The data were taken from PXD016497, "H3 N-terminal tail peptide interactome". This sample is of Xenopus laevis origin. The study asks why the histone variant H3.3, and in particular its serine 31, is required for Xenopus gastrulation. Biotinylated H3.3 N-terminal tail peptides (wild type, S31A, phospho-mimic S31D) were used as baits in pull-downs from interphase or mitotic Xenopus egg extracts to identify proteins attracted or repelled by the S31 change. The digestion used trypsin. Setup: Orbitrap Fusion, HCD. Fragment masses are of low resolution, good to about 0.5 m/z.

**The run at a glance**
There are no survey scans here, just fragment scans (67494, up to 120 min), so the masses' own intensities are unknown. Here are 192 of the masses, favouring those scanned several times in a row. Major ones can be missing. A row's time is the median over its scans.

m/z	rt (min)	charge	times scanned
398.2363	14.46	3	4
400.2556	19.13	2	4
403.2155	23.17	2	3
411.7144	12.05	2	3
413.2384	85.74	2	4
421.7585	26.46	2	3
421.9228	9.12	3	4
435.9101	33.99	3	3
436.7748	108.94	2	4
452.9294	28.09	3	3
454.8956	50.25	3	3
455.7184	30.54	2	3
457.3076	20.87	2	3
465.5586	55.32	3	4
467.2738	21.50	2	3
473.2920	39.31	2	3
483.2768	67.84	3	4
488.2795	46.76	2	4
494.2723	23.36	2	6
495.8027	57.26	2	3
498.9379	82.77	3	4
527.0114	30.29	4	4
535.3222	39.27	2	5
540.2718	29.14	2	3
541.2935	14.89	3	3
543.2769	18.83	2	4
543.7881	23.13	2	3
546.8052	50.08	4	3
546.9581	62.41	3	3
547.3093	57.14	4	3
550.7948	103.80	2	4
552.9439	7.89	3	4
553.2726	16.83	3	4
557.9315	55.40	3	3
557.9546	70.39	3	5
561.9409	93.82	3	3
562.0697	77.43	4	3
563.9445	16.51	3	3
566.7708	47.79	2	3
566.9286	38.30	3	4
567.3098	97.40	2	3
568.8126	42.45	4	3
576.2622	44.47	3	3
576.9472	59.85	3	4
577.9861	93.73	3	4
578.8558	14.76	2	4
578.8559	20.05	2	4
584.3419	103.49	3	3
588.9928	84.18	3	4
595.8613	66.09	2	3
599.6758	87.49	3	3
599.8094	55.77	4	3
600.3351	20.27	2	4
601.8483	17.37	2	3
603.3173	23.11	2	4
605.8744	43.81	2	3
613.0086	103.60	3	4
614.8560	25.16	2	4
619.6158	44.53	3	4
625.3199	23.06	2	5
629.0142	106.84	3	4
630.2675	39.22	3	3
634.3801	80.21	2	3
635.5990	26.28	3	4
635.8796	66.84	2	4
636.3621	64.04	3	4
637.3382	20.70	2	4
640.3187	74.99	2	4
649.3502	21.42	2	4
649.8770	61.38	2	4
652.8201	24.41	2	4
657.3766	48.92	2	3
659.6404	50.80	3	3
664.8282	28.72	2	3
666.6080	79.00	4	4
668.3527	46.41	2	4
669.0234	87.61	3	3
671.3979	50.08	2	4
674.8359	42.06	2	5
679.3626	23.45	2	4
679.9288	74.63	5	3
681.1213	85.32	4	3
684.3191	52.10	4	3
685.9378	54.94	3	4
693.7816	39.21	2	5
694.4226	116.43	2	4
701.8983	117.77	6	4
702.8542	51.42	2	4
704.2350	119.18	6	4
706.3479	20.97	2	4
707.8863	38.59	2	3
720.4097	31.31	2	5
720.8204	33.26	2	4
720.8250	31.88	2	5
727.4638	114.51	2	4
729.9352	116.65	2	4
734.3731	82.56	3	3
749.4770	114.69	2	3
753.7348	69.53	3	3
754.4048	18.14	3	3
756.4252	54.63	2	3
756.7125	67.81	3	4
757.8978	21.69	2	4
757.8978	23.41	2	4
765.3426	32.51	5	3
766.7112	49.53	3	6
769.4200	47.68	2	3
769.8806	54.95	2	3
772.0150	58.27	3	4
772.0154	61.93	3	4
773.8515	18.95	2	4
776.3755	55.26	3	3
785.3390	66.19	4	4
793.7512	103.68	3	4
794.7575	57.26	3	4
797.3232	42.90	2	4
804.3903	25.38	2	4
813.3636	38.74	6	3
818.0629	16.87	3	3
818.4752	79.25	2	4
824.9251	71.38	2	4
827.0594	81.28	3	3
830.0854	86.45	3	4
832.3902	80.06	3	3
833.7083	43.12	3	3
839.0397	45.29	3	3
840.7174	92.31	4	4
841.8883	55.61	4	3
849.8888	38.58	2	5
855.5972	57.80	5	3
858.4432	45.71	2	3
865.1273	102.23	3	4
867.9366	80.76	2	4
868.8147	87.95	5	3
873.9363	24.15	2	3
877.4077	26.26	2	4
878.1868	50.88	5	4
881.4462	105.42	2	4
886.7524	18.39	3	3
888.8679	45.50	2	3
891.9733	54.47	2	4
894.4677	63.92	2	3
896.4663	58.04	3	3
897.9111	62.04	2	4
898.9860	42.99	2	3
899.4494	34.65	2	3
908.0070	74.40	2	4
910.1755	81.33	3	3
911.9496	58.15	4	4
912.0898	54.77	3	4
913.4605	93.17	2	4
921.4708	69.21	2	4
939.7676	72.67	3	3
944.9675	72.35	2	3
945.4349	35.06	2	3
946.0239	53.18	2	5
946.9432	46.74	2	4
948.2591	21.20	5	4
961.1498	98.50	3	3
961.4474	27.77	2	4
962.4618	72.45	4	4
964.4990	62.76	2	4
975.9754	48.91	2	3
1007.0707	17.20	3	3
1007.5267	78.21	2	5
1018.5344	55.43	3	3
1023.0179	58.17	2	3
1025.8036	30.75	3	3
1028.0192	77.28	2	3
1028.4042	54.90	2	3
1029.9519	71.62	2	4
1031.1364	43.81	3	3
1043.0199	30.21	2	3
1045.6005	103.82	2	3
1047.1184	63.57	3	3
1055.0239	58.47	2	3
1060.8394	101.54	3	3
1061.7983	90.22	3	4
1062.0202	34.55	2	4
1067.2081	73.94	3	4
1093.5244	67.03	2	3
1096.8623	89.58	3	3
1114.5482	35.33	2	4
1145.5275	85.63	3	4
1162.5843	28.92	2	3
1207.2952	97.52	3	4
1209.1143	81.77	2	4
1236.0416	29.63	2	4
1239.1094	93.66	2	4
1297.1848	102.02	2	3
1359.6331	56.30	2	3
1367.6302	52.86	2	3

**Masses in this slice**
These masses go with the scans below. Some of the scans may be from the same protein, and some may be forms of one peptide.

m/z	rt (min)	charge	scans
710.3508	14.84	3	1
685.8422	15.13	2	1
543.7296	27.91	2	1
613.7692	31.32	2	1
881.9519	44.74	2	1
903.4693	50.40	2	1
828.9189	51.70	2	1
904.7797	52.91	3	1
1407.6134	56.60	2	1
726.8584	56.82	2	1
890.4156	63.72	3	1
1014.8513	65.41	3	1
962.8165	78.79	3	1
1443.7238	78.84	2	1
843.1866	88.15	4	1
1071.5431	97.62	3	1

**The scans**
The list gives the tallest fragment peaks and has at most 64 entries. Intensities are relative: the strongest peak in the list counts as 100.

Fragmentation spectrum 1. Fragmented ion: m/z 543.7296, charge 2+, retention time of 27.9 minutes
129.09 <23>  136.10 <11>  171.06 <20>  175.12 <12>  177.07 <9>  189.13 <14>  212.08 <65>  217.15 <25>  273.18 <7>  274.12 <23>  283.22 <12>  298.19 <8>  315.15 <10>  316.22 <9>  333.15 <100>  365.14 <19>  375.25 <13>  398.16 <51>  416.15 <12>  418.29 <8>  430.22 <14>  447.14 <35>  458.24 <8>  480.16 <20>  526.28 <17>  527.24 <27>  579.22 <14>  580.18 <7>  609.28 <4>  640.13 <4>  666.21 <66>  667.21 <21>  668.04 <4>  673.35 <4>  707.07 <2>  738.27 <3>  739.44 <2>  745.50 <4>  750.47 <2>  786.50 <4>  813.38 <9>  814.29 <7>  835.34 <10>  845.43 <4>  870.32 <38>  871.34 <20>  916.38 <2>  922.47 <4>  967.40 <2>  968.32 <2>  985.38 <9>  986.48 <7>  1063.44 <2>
Interpreted peaks: 175.12 -> y1 | 189.13 -> a2 | 217.15 -> b2 | 274.12 -> b3 | 365.14 -> y3 | 398.16 -> y7-H2O++ | 480.16 -> y4 | 579.22 -> y5 | 580.18 -> y5 isotope | 666.21 -> y6 | 667.21 -> y6 isotope | 813.38 -> y7 | 870.32 -> y8 | 871.34 -> y8 isotope | 967.40 -> y9-H2O | 968.32 -> y9-NH3 | 985.38 -> y9
Proposed sequence: TDGFSVDSCR
Certainty: 0.99
Source protein: EF-hand domain-containing protein (capns2.S, A0A974H526)

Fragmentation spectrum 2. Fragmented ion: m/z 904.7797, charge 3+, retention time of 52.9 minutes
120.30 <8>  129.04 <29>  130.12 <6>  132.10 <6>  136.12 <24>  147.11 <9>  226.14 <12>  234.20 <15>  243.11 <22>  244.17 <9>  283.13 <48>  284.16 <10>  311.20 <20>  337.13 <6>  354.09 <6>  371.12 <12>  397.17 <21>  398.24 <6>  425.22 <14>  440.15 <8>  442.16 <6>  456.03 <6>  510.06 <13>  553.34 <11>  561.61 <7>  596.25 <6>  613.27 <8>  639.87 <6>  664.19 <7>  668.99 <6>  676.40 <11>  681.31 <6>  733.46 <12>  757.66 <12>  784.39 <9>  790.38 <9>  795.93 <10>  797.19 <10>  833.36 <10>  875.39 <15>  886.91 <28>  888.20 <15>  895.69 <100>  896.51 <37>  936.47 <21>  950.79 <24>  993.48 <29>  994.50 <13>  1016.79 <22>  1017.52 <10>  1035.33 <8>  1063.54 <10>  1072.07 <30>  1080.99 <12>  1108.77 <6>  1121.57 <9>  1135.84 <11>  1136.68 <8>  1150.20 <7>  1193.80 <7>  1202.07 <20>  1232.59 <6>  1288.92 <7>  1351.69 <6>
Interpreted peaks: 129.04 -> y1-H2O | 136.12 -> Imm-Y | 147.11 -> y1 | 234.20 -> y2 | 283.13 -> a2 | 311.20 -> b2 | 397.17 -> y3 | 398.24 -> y3 isotope | 425.22 -> b3 | 510.06 -> y4 | 553.34 -> b4 | 561.61 -> y10++ | 664.19 -> b5-NH3 | 681.31 -> b5 | 733.46 -> y13++ | 790.38 -> y14++ | 895.69 -> y16++ | 936.47 -> y8 | 993.48 -> y9 | 994.50 -> y9 isotope | 1016.79 -> y18++ | 1080.99 -> y19++ | 1121.57 -> y10 | 1202.07 -> y21++ | 1232.59 -> y11-NH3
Proposed sequence: FYNQQNQPNLDTQKGPESLLYSK
Certainty: 0.99
Source protein: Zinc finger MYM-type protein 3 (zmym3.L, A0A1L8F6Y9)

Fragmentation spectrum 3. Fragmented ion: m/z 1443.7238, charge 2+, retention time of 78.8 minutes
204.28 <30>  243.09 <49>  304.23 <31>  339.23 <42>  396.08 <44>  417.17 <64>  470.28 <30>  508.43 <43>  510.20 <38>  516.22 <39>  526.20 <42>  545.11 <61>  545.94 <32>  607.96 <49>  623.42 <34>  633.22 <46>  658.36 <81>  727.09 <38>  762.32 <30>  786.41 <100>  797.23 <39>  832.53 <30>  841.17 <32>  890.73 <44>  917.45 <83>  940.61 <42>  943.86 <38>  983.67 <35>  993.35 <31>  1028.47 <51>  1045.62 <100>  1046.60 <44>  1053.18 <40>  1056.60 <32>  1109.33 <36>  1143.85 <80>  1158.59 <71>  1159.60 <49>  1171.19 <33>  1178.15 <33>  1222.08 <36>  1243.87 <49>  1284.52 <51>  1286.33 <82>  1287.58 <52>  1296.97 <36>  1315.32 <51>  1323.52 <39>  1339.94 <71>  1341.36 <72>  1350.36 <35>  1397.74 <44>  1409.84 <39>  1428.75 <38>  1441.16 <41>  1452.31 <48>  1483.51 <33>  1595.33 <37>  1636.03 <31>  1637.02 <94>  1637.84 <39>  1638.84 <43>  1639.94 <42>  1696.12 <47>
Interpreted peaks: 304.23 -> y2 | 417.17 -> y3 | 526.20 -> b6-H2O | 658.36 -> y5 | 786.41 -> y6 | 917.45 -> y7 | 1045.62 -> y8 | 1046.60 -> y8 isotope | 1158.59 -> y9 | 1159.60 -> y9 isotope
Proposed sequence: STGGQLNSSGPSASQLQQLQMQLQLER
Certainty: 0.90
Source protein: E3 ubiquitin-protein ligase KCMF1 (kcmf1, Q6GPB6)

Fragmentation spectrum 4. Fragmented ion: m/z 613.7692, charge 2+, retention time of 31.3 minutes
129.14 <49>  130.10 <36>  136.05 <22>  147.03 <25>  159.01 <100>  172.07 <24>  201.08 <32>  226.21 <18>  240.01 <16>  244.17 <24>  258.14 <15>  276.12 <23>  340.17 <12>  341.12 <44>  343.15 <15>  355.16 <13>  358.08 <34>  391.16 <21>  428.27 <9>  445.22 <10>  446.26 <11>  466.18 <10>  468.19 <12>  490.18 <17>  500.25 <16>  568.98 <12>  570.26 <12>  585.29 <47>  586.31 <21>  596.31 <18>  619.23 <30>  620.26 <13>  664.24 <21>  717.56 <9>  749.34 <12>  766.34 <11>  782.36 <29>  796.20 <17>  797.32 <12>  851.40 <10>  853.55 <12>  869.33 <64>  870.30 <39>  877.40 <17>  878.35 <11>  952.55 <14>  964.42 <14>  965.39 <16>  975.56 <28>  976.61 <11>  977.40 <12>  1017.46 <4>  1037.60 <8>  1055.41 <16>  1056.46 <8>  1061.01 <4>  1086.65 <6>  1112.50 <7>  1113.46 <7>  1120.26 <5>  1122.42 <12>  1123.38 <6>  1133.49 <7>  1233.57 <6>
Interpreted peaks: 129.14 -> y1-H2O | 136.05 -> Imm-Y | 147.03 -> y1 | 159.01 -> Imm-W | 172.07 -> b2 | 258.14 -> y2-H2O | 276.12 -> y2 | 340.17 -> b3-H2O | 341.12 -> b3-NH3 | 358.08 -> b3 | 391.16 -> y3 | 445.22 -> b4 | 490.18 -> y4 | 619.23 -> y5 | 620.26 -> y5 isotope | 782.36 -> y6 | 869.33 -> y7 | 870.30 -> y7 isotope | 1037.60 -> y8-H2O | 1055.41 -> y8 | 1056.46 -> y8 isotope | 1112.50 -> y9
Proposed sequence: NGWSYEVDEK
Certainty: 0.99
Source protein: NADH dehydrogenase [ubiquinone] iron-sulfur protein 4, mitochondrial (XELAEV_18008300mg, A0A974E497)

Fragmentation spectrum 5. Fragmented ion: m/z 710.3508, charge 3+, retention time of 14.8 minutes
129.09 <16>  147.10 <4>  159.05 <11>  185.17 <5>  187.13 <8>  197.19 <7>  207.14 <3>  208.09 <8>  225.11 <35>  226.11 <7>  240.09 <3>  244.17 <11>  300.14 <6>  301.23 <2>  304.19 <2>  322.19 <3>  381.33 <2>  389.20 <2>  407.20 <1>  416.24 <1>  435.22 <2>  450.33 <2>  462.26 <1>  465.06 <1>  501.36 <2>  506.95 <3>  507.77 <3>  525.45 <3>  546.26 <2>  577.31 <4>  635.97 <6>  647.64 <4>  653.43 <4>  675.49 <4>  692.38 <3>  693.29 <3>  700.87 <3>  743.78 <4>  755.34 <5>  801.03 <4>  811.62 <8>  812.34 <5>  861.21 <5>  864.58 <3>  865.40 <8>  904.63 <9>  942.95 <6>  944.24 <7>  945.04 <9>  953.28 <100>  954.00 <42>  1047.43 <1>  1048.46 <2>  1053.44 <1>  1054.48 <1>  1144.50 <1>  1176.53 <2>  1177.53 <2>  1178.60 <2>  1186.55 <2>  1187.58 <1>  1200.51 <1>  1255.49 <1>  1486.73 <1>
Interpreted peaks: 197.19 -> a2 | 207.14 -> b2-H2O | 225.11 -> b2 | 635.97 -> y16+++ | 647.64 -> y10++ | 811.62 -> y13++ | 861.21 -> y14++ | 904.63 -> y15++ or b16++ | 953.28 -> y16++
Proposed sequence: SHPSVIQSNESEEVRQFR
Certainty: 0.99
Source protein: EF-hand domain-containing protein (capns2.S, A0A974H526)

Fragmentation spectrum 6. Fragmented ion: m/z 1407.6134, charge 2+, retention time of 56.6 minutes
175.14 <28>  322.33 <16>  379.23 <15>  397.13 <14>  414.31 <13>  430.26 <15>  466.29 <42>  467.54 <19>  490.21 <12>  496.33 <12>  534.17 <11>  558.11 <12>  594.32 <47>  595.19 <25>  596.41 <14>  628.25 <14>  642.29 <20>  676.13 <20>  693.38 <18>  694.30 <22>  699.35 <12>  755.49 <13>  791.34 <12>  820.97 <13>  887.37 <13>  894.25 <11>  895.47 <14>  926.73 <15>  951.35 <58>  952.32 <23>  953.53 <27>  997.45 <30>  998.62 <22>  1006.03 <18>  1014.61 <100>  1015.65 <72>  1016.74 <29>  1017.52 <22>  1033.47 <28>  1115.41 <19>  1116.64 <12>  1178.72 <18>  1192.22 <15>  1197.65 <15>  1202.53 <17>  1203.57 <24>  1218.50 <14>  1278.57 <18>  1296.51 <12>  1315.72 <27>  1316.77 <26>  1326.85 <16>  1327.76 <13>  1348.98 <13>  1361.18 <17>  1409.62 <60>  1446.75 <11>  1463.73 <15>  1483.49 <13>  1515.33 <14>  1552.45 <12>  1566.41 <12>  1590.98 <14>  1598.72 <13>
Interpreted peaks: 175.14 -> y1 | 322.33 -> y2 | 379.23 -> y3 | 466.29 -> y4 | 534.17 -> b5 | 594.32 -> y5 | 693.38 -> y6 | 887.37 -> b9-NH3 | 951.35 -> y9 | 952.32 -> y9 isotope | 1315.72 -> y12 | 1316.77 -> y12 isotope
Proposed sequence: SQNGFGAQNYNGNFNSYGSNVQSGFR
Certainty: 0.90
Source protein: Probable ATP-dependent RNA helicase DDX5 (ddx5.L, Q9I8S3)

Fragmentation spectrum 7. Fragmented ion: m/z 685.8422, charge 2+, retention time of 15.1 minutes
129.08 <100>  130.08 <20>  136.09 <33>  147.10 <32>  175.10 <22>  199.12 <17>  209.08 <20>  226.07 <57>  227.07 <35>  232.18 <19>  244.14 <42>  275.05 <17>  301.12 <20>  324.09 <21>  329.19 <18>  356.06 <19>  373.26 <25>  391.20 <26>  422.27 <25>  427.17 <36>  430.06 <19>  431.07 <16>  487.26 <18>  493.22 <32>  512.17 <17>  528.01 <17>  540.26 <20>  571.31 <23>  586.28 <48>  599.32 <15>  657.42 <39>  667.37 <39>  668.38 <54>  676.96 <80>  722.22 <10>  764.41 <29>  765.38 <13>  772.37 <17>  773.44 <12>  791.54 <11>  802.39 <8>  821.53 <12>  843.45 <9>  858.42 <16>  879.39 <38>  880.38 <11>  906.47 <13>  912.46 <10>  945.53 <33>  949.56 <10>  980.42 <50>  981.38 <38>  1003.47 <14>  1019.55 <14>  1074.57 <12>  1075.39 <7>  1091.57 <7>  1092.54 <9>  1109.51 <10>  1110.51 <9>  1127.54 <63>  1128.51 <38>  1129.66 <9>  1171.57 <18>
Interpreted peaks: 129.08 -> y1-H2O | 147.10 -> y1 | 226.07 -> b2-H2O | 244.14 -> b2 | 373.26 -> b3-H2O | 391.20 -> b3 | 422.27 -> y4 | 493.22 -> y5 | 676.96 -> precursor-H2O++ | 764.41 -> y8 | 879.39 -> y9 | 880.38 -> y9 isotope | 949.56 -> b9 | 980.42 -> y10 | 981.38 -> y10 isotope | 1109.51 -> y11-H2O or a11 | 1127.54 -> y11 | 1128.51 -> y11 isotope
Proposed sequence: DKFTDSAIATSSK
Certainty: 0.99
Source protein: a variant or close relative of Ataxin-2-like protein isoform X1 (atxn2l.L, A0A8J1LST8)

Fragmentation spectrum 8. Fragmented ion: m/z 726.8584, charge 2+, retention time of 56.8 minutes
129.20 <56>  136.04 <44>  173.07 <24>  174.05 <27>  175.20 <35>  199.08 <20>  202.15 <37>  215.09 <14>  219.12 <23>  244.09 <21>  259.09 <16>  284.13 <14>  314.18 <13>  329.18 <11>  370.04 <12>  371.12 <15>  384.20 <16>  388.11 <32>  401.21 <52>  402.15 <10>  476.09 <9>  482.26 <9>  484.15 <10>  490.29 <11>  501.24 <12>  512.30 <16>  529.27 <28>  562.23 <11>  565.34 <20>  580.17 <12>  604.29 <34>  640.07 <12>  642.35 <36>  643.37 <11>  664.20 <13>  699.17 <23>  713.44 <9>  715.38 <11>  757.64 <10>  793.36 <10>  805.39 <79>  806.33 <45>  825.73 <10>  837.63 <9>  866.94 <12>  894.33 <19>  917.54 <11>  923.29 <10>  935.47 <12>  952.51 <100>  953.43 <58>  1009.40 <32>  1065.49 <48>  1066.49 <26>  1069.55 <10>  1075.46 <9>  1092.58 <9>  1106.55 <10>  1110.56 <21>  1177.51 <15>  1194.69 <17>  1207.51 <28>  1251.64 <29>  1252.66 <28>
Interpreted peaks: 136.04 -> Imm-Y | 174.05 -> a2 | 175.20 -> y1 | 202.15 -> b2 | 259.09 -> b3 | 370.04 -> b4-H2O | 371.12 -> b4-NH3 | 384.20 -> y3-NH3 | 388.11 -> b4 | 401.21 -> y3 | 402.15 -> y3 isotope | 484.15 -> b5-NH3 | 501.24 -> b5 | 529.27 -> y4 | 642.35 -> y5 | 643.37 -> y5 isotope | 793.36 -> b7-H2O | 805.39 -> y6 | 806.33 -> y6 isotope | 935.47 -> y7-NH3 | 952.51 -> y7 | 953.43 -> y7 isotope | 1065.49 -> y8 | 1066.49 -> y8 isotope | 1194.69 -> y9 | 1251.64 -> y10 | 1252.66 -> y10 isotope
Proposed sequence: NSGELFYLQPER
Certainty: 0.99
Source protein: Zinc finger MYM-type protein 3 (zmym3.L, A0A1L8F6Y9)

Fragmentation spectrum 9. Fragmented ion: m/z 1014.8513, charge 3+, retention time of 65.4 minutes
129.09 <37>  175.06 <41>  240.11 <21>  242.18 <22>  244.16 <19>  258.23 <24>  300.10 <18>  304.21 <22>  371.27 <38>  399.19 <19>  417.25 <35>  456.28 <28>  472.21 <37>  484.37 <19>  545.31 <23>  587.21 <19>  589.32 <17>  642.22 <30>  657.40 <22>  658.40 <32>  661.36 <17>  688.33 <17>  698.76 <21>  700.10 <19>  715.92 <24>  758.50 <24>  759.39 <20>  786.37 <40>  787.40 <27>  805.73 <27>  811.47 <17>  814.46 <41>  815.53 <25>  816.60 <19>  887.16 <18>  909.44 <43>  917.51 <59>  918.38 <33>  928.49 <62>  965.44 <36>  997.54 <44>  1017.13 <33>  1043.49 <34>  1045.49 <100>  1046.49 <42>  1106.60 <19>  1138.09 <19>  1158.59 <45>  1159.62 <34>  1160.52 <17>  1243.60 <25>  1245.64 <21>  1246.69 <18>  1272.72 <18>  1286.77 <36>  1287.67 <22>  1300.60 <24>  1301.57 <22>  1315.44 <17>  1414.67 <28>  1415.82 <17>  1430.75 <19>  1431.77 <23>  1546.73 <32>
Against scan 3, the neutral mass is about 156.10 Da heavier. Recurring here: scan 3's y2, y3, y5, y6, y7 and y9.
Interpreted peaks: 129.09 -> a1 | 175.06 -> y1 | 244.16 -> b2 | 304.21 -> y2 | 399.19 -> y3-H2O | 417.25 -> y3 | 545.31 -> y4 | 587.21 -> b6 | 658.40 -> y5 | 758.50 -> b16++ | 786.37 -> y6 | 814.46 -> b8 | 815.53 -> b8 isotope | 917.51 -> y7 | 918.38 -> y7 isotope | 1045.49 -> y8 or b11 | 1158.59 -> y9 | 1159.62 -> y9 isotope | 1286.77 -> y10 | 1287.67 -> y10 isotope | 1300.60 -> b14 | 1301.57 -> b14 isotope | 1414.67 -> y11 | 1415.82 -> y11 isotope
Proposed sequence: RSTGGQLNSSGPSASQLQQLQMQLQLER
Certainty: 0.99
Source protein: E3 ubiquitin-protein ligase KCMF1 (kcmf1, Q6GPB6)

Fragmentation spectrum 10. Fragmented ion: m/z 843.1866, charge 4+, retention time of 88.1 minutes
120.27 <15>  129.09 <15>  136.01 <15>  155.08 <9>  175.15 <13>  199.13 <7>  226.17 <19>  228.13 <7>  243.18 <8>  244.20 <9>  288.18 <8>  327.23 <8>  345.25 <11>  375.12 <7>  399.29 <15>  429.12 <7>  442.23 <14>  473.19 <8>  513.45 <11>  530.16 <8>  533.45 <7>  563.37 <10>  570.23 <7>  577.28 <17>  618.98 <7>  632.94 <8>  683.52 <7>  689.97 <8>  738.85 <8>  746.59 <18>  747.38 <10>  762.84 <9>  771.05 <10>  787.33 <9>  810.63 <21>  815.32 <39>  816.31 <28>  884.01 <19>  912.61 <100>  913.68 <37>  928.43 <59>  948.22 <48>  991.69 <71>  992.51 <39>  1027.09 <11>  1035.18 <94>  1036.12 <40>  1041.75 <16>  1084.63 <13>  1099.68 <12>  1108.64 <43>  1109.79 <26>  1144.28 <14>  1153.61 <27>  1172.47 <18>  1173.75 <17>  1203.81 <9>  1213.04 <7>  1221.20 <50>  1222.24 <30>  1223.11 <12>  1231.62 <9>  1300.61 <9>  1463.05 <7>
Interpreted peaks: 120.27 -> Imm-F | 136.01 -> Imm-Y | 175.15 -> y1 | 228.13 -> b3-H2O | 513.45 -> b10++ | 577.28 -> b12++ | 632.94 -> y10++ | 689.97 -> y11++ | 746.59 -> y12++ | 787.33 -> a8 | 810.63 -> y13++ | 815.32 -> b8 | 884.01 -> y14++ | 912.61 -> y15++ | 928.43 -> b9 | 948.22 -> y16++ | 991.69 -> y17++ | 1035.18 -> y18++ | 1099.68 -> y19-H2O++ | 1108.64 -> y19++ | 1144.28 -> y20++ | 1153.61 -> b12 | 1172.47 -> y21++ | 1221.20 -> y22++ | 1300.61 -> b13
Proposed sequence: SGTIGRNELPGAFSSAGFQLNGQLYEMIVRR as its M+1 isotope
Certainty: 0.99
Source protein: EF-hand domain-containing protein (capns2.S, A0A974H526)

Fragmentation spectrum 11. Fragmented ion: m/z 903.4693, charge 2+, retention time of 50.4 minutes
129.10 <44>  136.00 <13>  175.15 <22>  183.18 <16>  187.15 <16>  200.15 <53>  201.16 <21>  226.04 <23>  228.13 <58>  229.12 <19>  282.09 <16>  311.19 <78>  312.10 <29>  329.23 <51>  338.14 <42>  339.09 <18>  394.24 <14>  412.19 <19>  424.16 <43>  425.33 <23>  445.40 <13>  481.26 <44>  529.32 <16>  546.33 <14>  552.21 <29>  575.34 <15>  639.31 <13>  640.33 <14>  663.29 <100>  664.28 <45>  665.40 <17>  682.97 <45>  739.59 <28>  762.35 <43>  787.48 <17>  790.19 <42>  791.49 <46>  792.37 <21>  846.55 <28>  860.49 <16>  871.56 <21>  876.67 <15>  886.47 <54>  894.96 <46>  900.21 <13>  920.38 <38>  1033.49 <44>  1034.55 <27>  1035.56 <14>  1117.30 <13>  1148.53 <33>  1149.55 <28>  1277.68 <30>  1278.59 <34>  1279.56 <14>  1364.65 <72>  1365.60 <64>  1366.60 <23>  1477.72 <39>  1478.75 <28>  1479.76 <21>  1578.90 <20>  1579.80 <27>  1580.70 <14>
Interpreted peaks: 136.00 -> Imm-Y | 175.15 -> y1 | 200.15 -> a2 | 228.13 -> b2 | 311.19 -> b3-H2O | 329.23 -> b3 | 338.14 -> y2 | 424.16 -> b4-H2O | 529.32 -> b5 | 639.31 -> y10++ | 640.33 -> b6-H2O | 663.29 -> y5 | 664.28 -> y5 isotope | 682.97 -> y11++ | 739.59 -> y12++ | 790.19 -> y13++ | 791.49 -> y6 | 792.37 -> y6 isotope | 846.55 -> y14++ | 886.47 -> b8 | 920.38 -> y7 | 1033.49 -> y8 | 1034.55 -> y8 isotope | 1148.53 -> y9 | 1149.55 -> y9 isotope | 1277.68 -> y10 | 1364.65 -> y11 | 1365.60 -> y11 isotope | 1477.72 -> y12 | 1478.75 -> y12 isotope | 1578.90 -> y13
Proposed sequence: NLTLSEDLEKPVEYR
Certainty: 0.99
Source protein: Eukaryotic translation initiation factor 5 (eif5.S, Q8AVM2)

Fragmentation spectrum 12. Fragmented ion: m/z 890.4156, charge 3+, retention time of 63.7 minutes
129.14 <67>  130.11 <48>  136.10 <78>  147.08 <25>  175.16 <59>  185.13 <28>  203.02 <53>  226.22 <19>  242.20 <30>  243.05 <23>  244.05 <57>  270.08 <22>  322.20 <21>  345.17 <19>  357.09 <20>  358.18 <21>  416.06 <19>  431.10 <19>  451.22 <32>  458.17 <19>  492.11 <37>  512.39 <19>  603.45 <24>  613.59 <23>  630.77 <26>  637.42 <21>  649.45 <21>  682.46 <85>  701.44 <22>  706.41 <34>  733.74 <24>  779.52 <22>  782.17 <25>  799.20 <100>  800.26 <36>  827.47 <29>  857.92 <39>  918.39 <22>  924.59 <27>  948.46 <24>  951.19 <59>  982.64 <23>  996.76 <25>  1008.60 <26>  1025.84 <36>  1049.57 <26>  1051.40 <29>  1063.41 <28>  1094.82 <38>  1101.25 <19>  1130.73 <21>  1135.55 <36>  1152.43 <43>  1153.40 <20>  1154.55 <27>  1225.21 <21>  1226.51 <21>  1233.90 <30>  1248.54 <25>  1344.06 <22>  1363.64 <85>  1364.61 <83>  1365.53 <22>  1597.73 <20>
Interpreted peaks: 136.10 -> Imm-Y | 175.16 -> y1 | 185.13 -> b2-H2O | 203.02 -> b2 | 226.22 -> y3++ | 322.20 -> y2 | 451.22 -> y3 | 682.46 -> y11++ | 951.19 -> y16++ | 1051.40 -> y18++ | 1094.82 -> y19++ | 1152.43 -> y20++ | 1233.90 -> y21++ | 1248.54 -> y10-H2O | 1363.64 -> y11 | 1364.61 -> y11 isotope
Proposed sequence: TTYDSSLSSYTVPLEKDNTDEFR as its M+1 isotope
Certainty: 0.95
Source protein: Ataxin-2-like protein isoform X1 (atxn2l.L, A0A8J1LST8)

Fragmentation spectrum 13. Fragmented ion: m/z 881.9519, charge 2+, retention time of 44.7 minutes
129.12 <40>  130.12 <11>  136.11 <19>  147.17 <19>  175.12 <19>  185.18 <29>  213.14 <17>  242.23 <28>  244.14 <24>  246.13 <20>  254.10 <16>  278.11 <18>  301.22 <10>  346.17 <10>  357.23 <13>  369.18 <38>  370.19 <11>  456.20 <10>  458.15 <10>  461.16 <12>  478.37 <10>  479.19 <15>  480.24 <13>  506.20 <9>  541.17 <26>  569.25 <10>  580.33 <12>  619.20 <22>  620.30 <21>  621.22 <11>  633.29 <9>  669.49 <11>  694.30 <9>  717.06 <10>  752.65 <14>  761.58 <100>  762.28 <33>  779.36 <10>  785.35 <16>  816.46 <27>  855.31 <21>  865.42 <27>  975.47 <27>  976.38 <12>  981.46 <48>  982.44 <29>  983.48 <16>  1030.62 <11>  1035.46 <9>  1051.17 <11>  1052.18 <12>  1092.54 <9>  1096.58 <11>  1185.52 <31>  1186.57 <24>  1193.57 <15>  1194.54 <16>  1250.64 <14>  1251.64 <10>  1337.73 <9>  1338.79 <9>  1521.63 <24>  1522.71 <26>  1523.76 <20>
Interpreted peaks: 175.12 -> y1 | 242.23 -> b2 | 254.10 -> y2-H2O | 369.18 -> y3 | 370.19 -> y3 isotope | 569.25 -> y5 | 669.49 -> y13++ | 761.58 -> y15++ | 785.35 -> y7 | 981.46 -> y9 | 982.44 -> y9 isotope | 1096.58 -> y10 | 1193.57 -> y11 | 1194.54 -> b12 | 1250.64 -> y12 | 1251.64 -> y12 isotope | 1337.73 -> y13 | 1338.79 -> y13 isotope | 1521.63 -> y15 | 1522.71 -> y15 isotope
Proposed sequence: LQPSSGPDPVSESLPPR
Certainty: 0.99
Source protein: Ataxin-2-like protein isoform X1 (atxn2l.L, A0A8J1LST8)

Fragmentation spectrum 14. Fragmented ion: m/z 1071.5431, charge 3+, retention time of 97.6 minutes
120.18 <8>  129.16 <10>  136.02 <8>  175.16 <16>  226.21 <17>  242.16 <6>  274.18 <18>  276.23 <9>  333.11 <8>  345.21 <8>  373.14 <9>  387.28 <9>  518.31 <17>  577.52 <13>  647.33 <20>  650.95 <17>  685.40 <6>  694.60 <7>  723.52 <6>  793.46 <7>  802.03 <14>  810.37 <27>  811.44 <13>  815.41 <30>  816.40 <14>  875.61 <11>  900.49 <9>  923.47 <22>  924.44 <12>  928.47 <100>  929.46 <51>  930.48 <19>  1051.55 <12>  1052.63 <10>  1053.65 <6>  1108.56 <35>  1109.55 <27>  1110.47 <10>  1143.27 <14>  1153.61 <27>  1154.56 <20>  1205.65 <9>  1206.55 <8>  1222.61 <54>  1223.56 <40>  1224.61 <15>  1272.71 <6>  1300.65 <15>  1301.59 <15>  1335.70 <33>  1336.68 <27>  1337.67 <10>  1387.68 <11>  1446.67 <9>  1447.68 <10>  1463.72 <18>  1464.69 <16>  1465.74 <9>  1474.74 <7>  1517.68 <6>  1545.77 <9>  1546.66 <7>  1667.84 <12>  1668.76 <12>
Interpreted peaks: 120.18 -> Imm-F | 136.02 -> Imm-Y | 175.16 -> y1 | 274.18 -> y2 | 387.28 -> y3 | 518.31 -> y4 | 577.52 -> b12++ | 647.33 -> y5 | 650.95 -> b13++ | 685.40 -> b14-H2O++ | 694.60 -> b14++ | 723.52 -> y12-H2O++ | 802.03 -> b17++ | 810.37 -> y6 | 811.44 -> y6 isotope | 815.41 -> b8 | 816.40 -> b8 isotope | 875.61 -> b18++ | 900.49 -> a9 | 923.47 -> y7 | 924.44 -> y7 isotope | 928.47 -> b9 | 929.46 -> b9 isotope | 1051.55 -> y8 | 1052.63 -> y8 isotope | 1108.56 -> y9 | 1109.55 -> y9 isotope | 1143.27 -> y21++ | 1153.61 -> b12 | 1154.56 -> b12 isotope | 1205.65 -> y10-NH3 | 1222.61 -> y10 | 1223.56 -> y10 isotope | 1272.71 -> a13 | 1300.65 -> b13 | 1301.59 -> b13 isotope | 1335.70 -> y11 | 1336.68 -> y11 isotope | 1387.68 -> b14 | 1463.72 -> y12 | 1464.69 -> y12 isotope | 1474.74 -> b15 | 1545.77 -> b16 | 1546.66 -> b16 isotope | 1667.84 -> y14 | 1668.76 -> y14 isotope
Proposed sequence: SGTIGRNELPGAFSSAGFQLNGQLYEMIVR
Certainty: 0.99
Source protein: EF-hand domain-containing protein (capns2.S, A0A974H526)

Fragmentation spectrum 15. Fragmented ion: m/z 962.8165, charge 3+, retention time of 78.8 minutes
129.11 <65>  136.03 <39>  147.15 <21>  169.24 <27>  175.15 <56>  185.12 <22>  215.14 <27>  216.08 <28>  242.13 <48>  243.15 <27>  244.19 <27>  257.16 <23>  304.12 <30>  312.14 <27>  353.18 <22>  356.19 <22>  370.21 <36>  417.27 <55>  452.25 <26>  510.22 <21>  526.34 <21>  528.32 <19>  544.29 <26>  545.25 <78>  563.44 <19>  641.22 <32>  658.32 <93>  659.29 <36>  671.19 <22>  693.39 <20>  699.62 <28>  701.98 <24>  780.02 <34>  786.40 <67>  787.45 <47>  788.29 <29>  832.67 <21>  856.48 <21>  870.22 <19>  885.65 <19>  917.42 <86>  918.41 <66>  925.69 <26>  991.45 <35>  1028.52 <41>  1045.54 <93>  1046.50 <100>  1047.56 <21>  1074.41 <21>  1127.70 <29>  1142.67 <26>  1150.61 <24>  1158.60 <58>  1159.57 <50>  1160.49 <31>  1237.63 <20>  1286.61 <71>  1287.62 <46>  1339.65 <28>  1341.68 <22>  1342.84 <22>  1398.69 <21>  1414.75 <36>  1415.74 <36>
Same neutral mass as scan 3, in a different charge state and at about the same time. The peaks in common include scan 3's y2, y3, y6, y7, y8 and y9.
Interpreted peaks: 175.15 -> y1 | 216.08 -> b5++ | 304.12 -> y2 | 417.27 -> y3 | 528.32 -> y4-NH3 or b12-H2O++ | 544.29 -> b6 | 545.25 -> y4 | 641.22 -> b7-NH3 | 658.32 -> y5 or b7 | 671.19 -> b15-H2O++ | 786.40 -> y6 | 917.42 -> y7 | 1028.52 -> y18++ or y8-NH3 | 1045.54 -> y8 | 1158.60 -> y9 | 1159.57 -> y9 isotope | 1286.61 -> y10 | 1287.62 -> y10 isotope | 1414.75 -> y11 | 1415.74 -> y11 isotope
Proposed sequence: STGGQLNSSGPSASQLQQLQMQLQLER
Certainty: 0.99
Source protein: E3 ubiquitin-protein ligase KCMF1 (kcmf1, Q6GPB6)

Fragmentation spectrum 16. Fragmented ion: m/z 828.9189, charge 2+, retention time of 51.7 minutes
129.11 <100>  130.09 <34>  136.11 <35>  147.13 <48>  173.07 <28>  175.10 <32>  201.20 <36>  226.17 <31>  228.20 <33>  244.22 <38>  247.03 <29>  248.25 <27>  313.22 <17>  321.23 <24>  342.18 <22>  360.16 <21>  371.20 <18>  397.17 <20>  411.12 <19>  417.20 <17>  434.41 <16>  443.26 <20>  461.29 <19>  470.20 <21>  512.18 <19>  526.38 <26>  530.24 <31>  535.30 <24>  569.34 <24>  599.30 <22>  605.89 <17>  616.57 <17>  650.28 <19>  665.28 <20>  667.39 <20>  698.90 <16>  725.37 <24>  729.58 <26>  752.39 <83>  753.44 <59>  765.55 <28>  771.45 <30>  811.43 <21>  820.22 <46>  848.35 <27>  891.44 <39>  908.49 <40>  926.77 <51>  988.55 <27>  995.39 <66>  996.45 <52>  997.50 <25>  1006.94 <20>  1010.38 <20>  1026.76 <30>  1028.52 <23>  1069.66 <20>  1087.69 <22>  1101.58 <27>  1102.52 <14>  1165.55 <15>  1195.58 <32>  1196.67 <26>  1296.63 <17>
Interpreted peaks: 129.11 -> y1-H2O | 147.13 -> y1 | 247.03 -> b2 | 342.18 -> b3-H2O | 360.16 -> b3 | 397.17 -> y3 | 443.26 -> b4-H2O | 461.29 -> b4 | 526.38 -> y4 | 530.24 -> b5-H2O | 698.90 -> b13++ | 752.39 -> y6 | 820.22 -> precursor-NH3++ | 891.44 -> y8-NH3 | 908.49 -> y8 | 995.39 -> y9 | 996.45 -> y9 isotope | 1195.58 -> y11 | 1196.67 -> y11 isotope | 1296.63 -> y12
Proposed sequence: MDITSISGVPEEHIK as its M+1 isotope
Certainty: 0.99
Source protein: NADH dehydrogenase [ubiquinone] iron-sulfur protein 4, mitochondrial (XELAEV_18008300mg, A0A974E497)

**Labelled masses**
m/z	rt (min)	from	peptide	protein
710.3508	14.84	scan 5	SHPSVIQSNESEEVRQFR	capns2.S
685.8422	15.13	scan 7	DKFTDSAIATSSK	a variant or close relative of atxn2l.L
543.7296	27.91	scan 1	TDGFSVDSCR	capns2.S
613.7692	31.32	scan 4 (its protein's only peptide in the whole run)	NGWSYEVDEK	NADH dehydrogenase [ubiquinone] iron-sulfur protein 4, mitochondrial (A0A974E497) (rests on one peptide)
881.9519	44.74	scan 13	LQPSSGPDPVSESLPPR	atxn2l.L
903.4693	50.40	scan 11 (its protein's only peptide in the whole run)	NLTLSEDLEKPVEYR	eif5.S (rests on one peptide)
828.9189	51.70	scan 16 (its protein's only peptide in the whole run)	MDITSISGVPEEHIK as its M+1 isotope	NADH dehydrogenase [ubiquinone] iron-sulfur protein 4, mitochondrial (A0A974E497) (rests on one peptide)
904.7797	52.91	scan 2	FYNQQNQPNLDTQKGPESLLYSK	zmym3.L
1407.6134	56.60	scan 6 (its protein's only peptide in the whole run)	SQNGFGAQNYNGNFNSYGSNVQSGFR	ddx5.L (rests on one peptide)
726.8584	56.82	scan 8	NSGELFYLQPER	zmym3.L
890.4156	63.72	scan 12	TTYDSSLSSYTVPLEKDNTDEFR as its M+1 isotope	atxn2l.L
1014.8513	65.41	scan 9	RSTGGQLNSSGPSASQLQQLQMQLQLER	kcmf1
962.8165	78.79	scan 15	STGGQLNSSGPSASQLQQLQMQLQLER	kcmf1
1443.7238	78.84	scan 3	STGGQLNSSGPSASQLQQLQMQLQLER	kcmf1
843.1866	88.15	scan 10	SGTIGRNELPGAFSSAGFQLNGQLYEMIVRR as its M+1 isotope	capns2.S
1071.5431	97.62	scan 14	SGTIGRNELPGAFSSAGFQLNGQLYEMIVR	capns2.S

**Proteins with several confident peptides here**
- Scans 1, 5, 10 and 14: 4 peptides of EF-hand domain-containing protein (capns2.S, A0A974H526). These scans cover residues 54-71, 105-114 and 155-185 of its 237 residues.
- Scans 2 and 8: 2 peptides of Zinc finger MYM-type protein 3 (zmym3.L, A0A1L8F6Y9). These scans cover residues 696-718 and 1248-1259 of its 1307 residues.
- Scans 3, 9 and 15: 2 peptides of E3 ubiquitin-protein ligase KCMF1 (kcmf1, Q6GPB6). These scans cover residues 211-238 of its 381 residues.
- Scans 4 and 16: 2 peptides of NADH dehydrogenase [ubiquinone] iron-sulfur protein 4, mitochondrial (XELAEV_18008300mg, A0A974E497). These scans cover residues 53-67 and 135-144 of its 169 residues.
- Scans 7, 12 and 13: 3 peptides of Ataxin-2-like protein isoform X1 (atxn2l.L, A0A8J1LST8) or of its close relatives.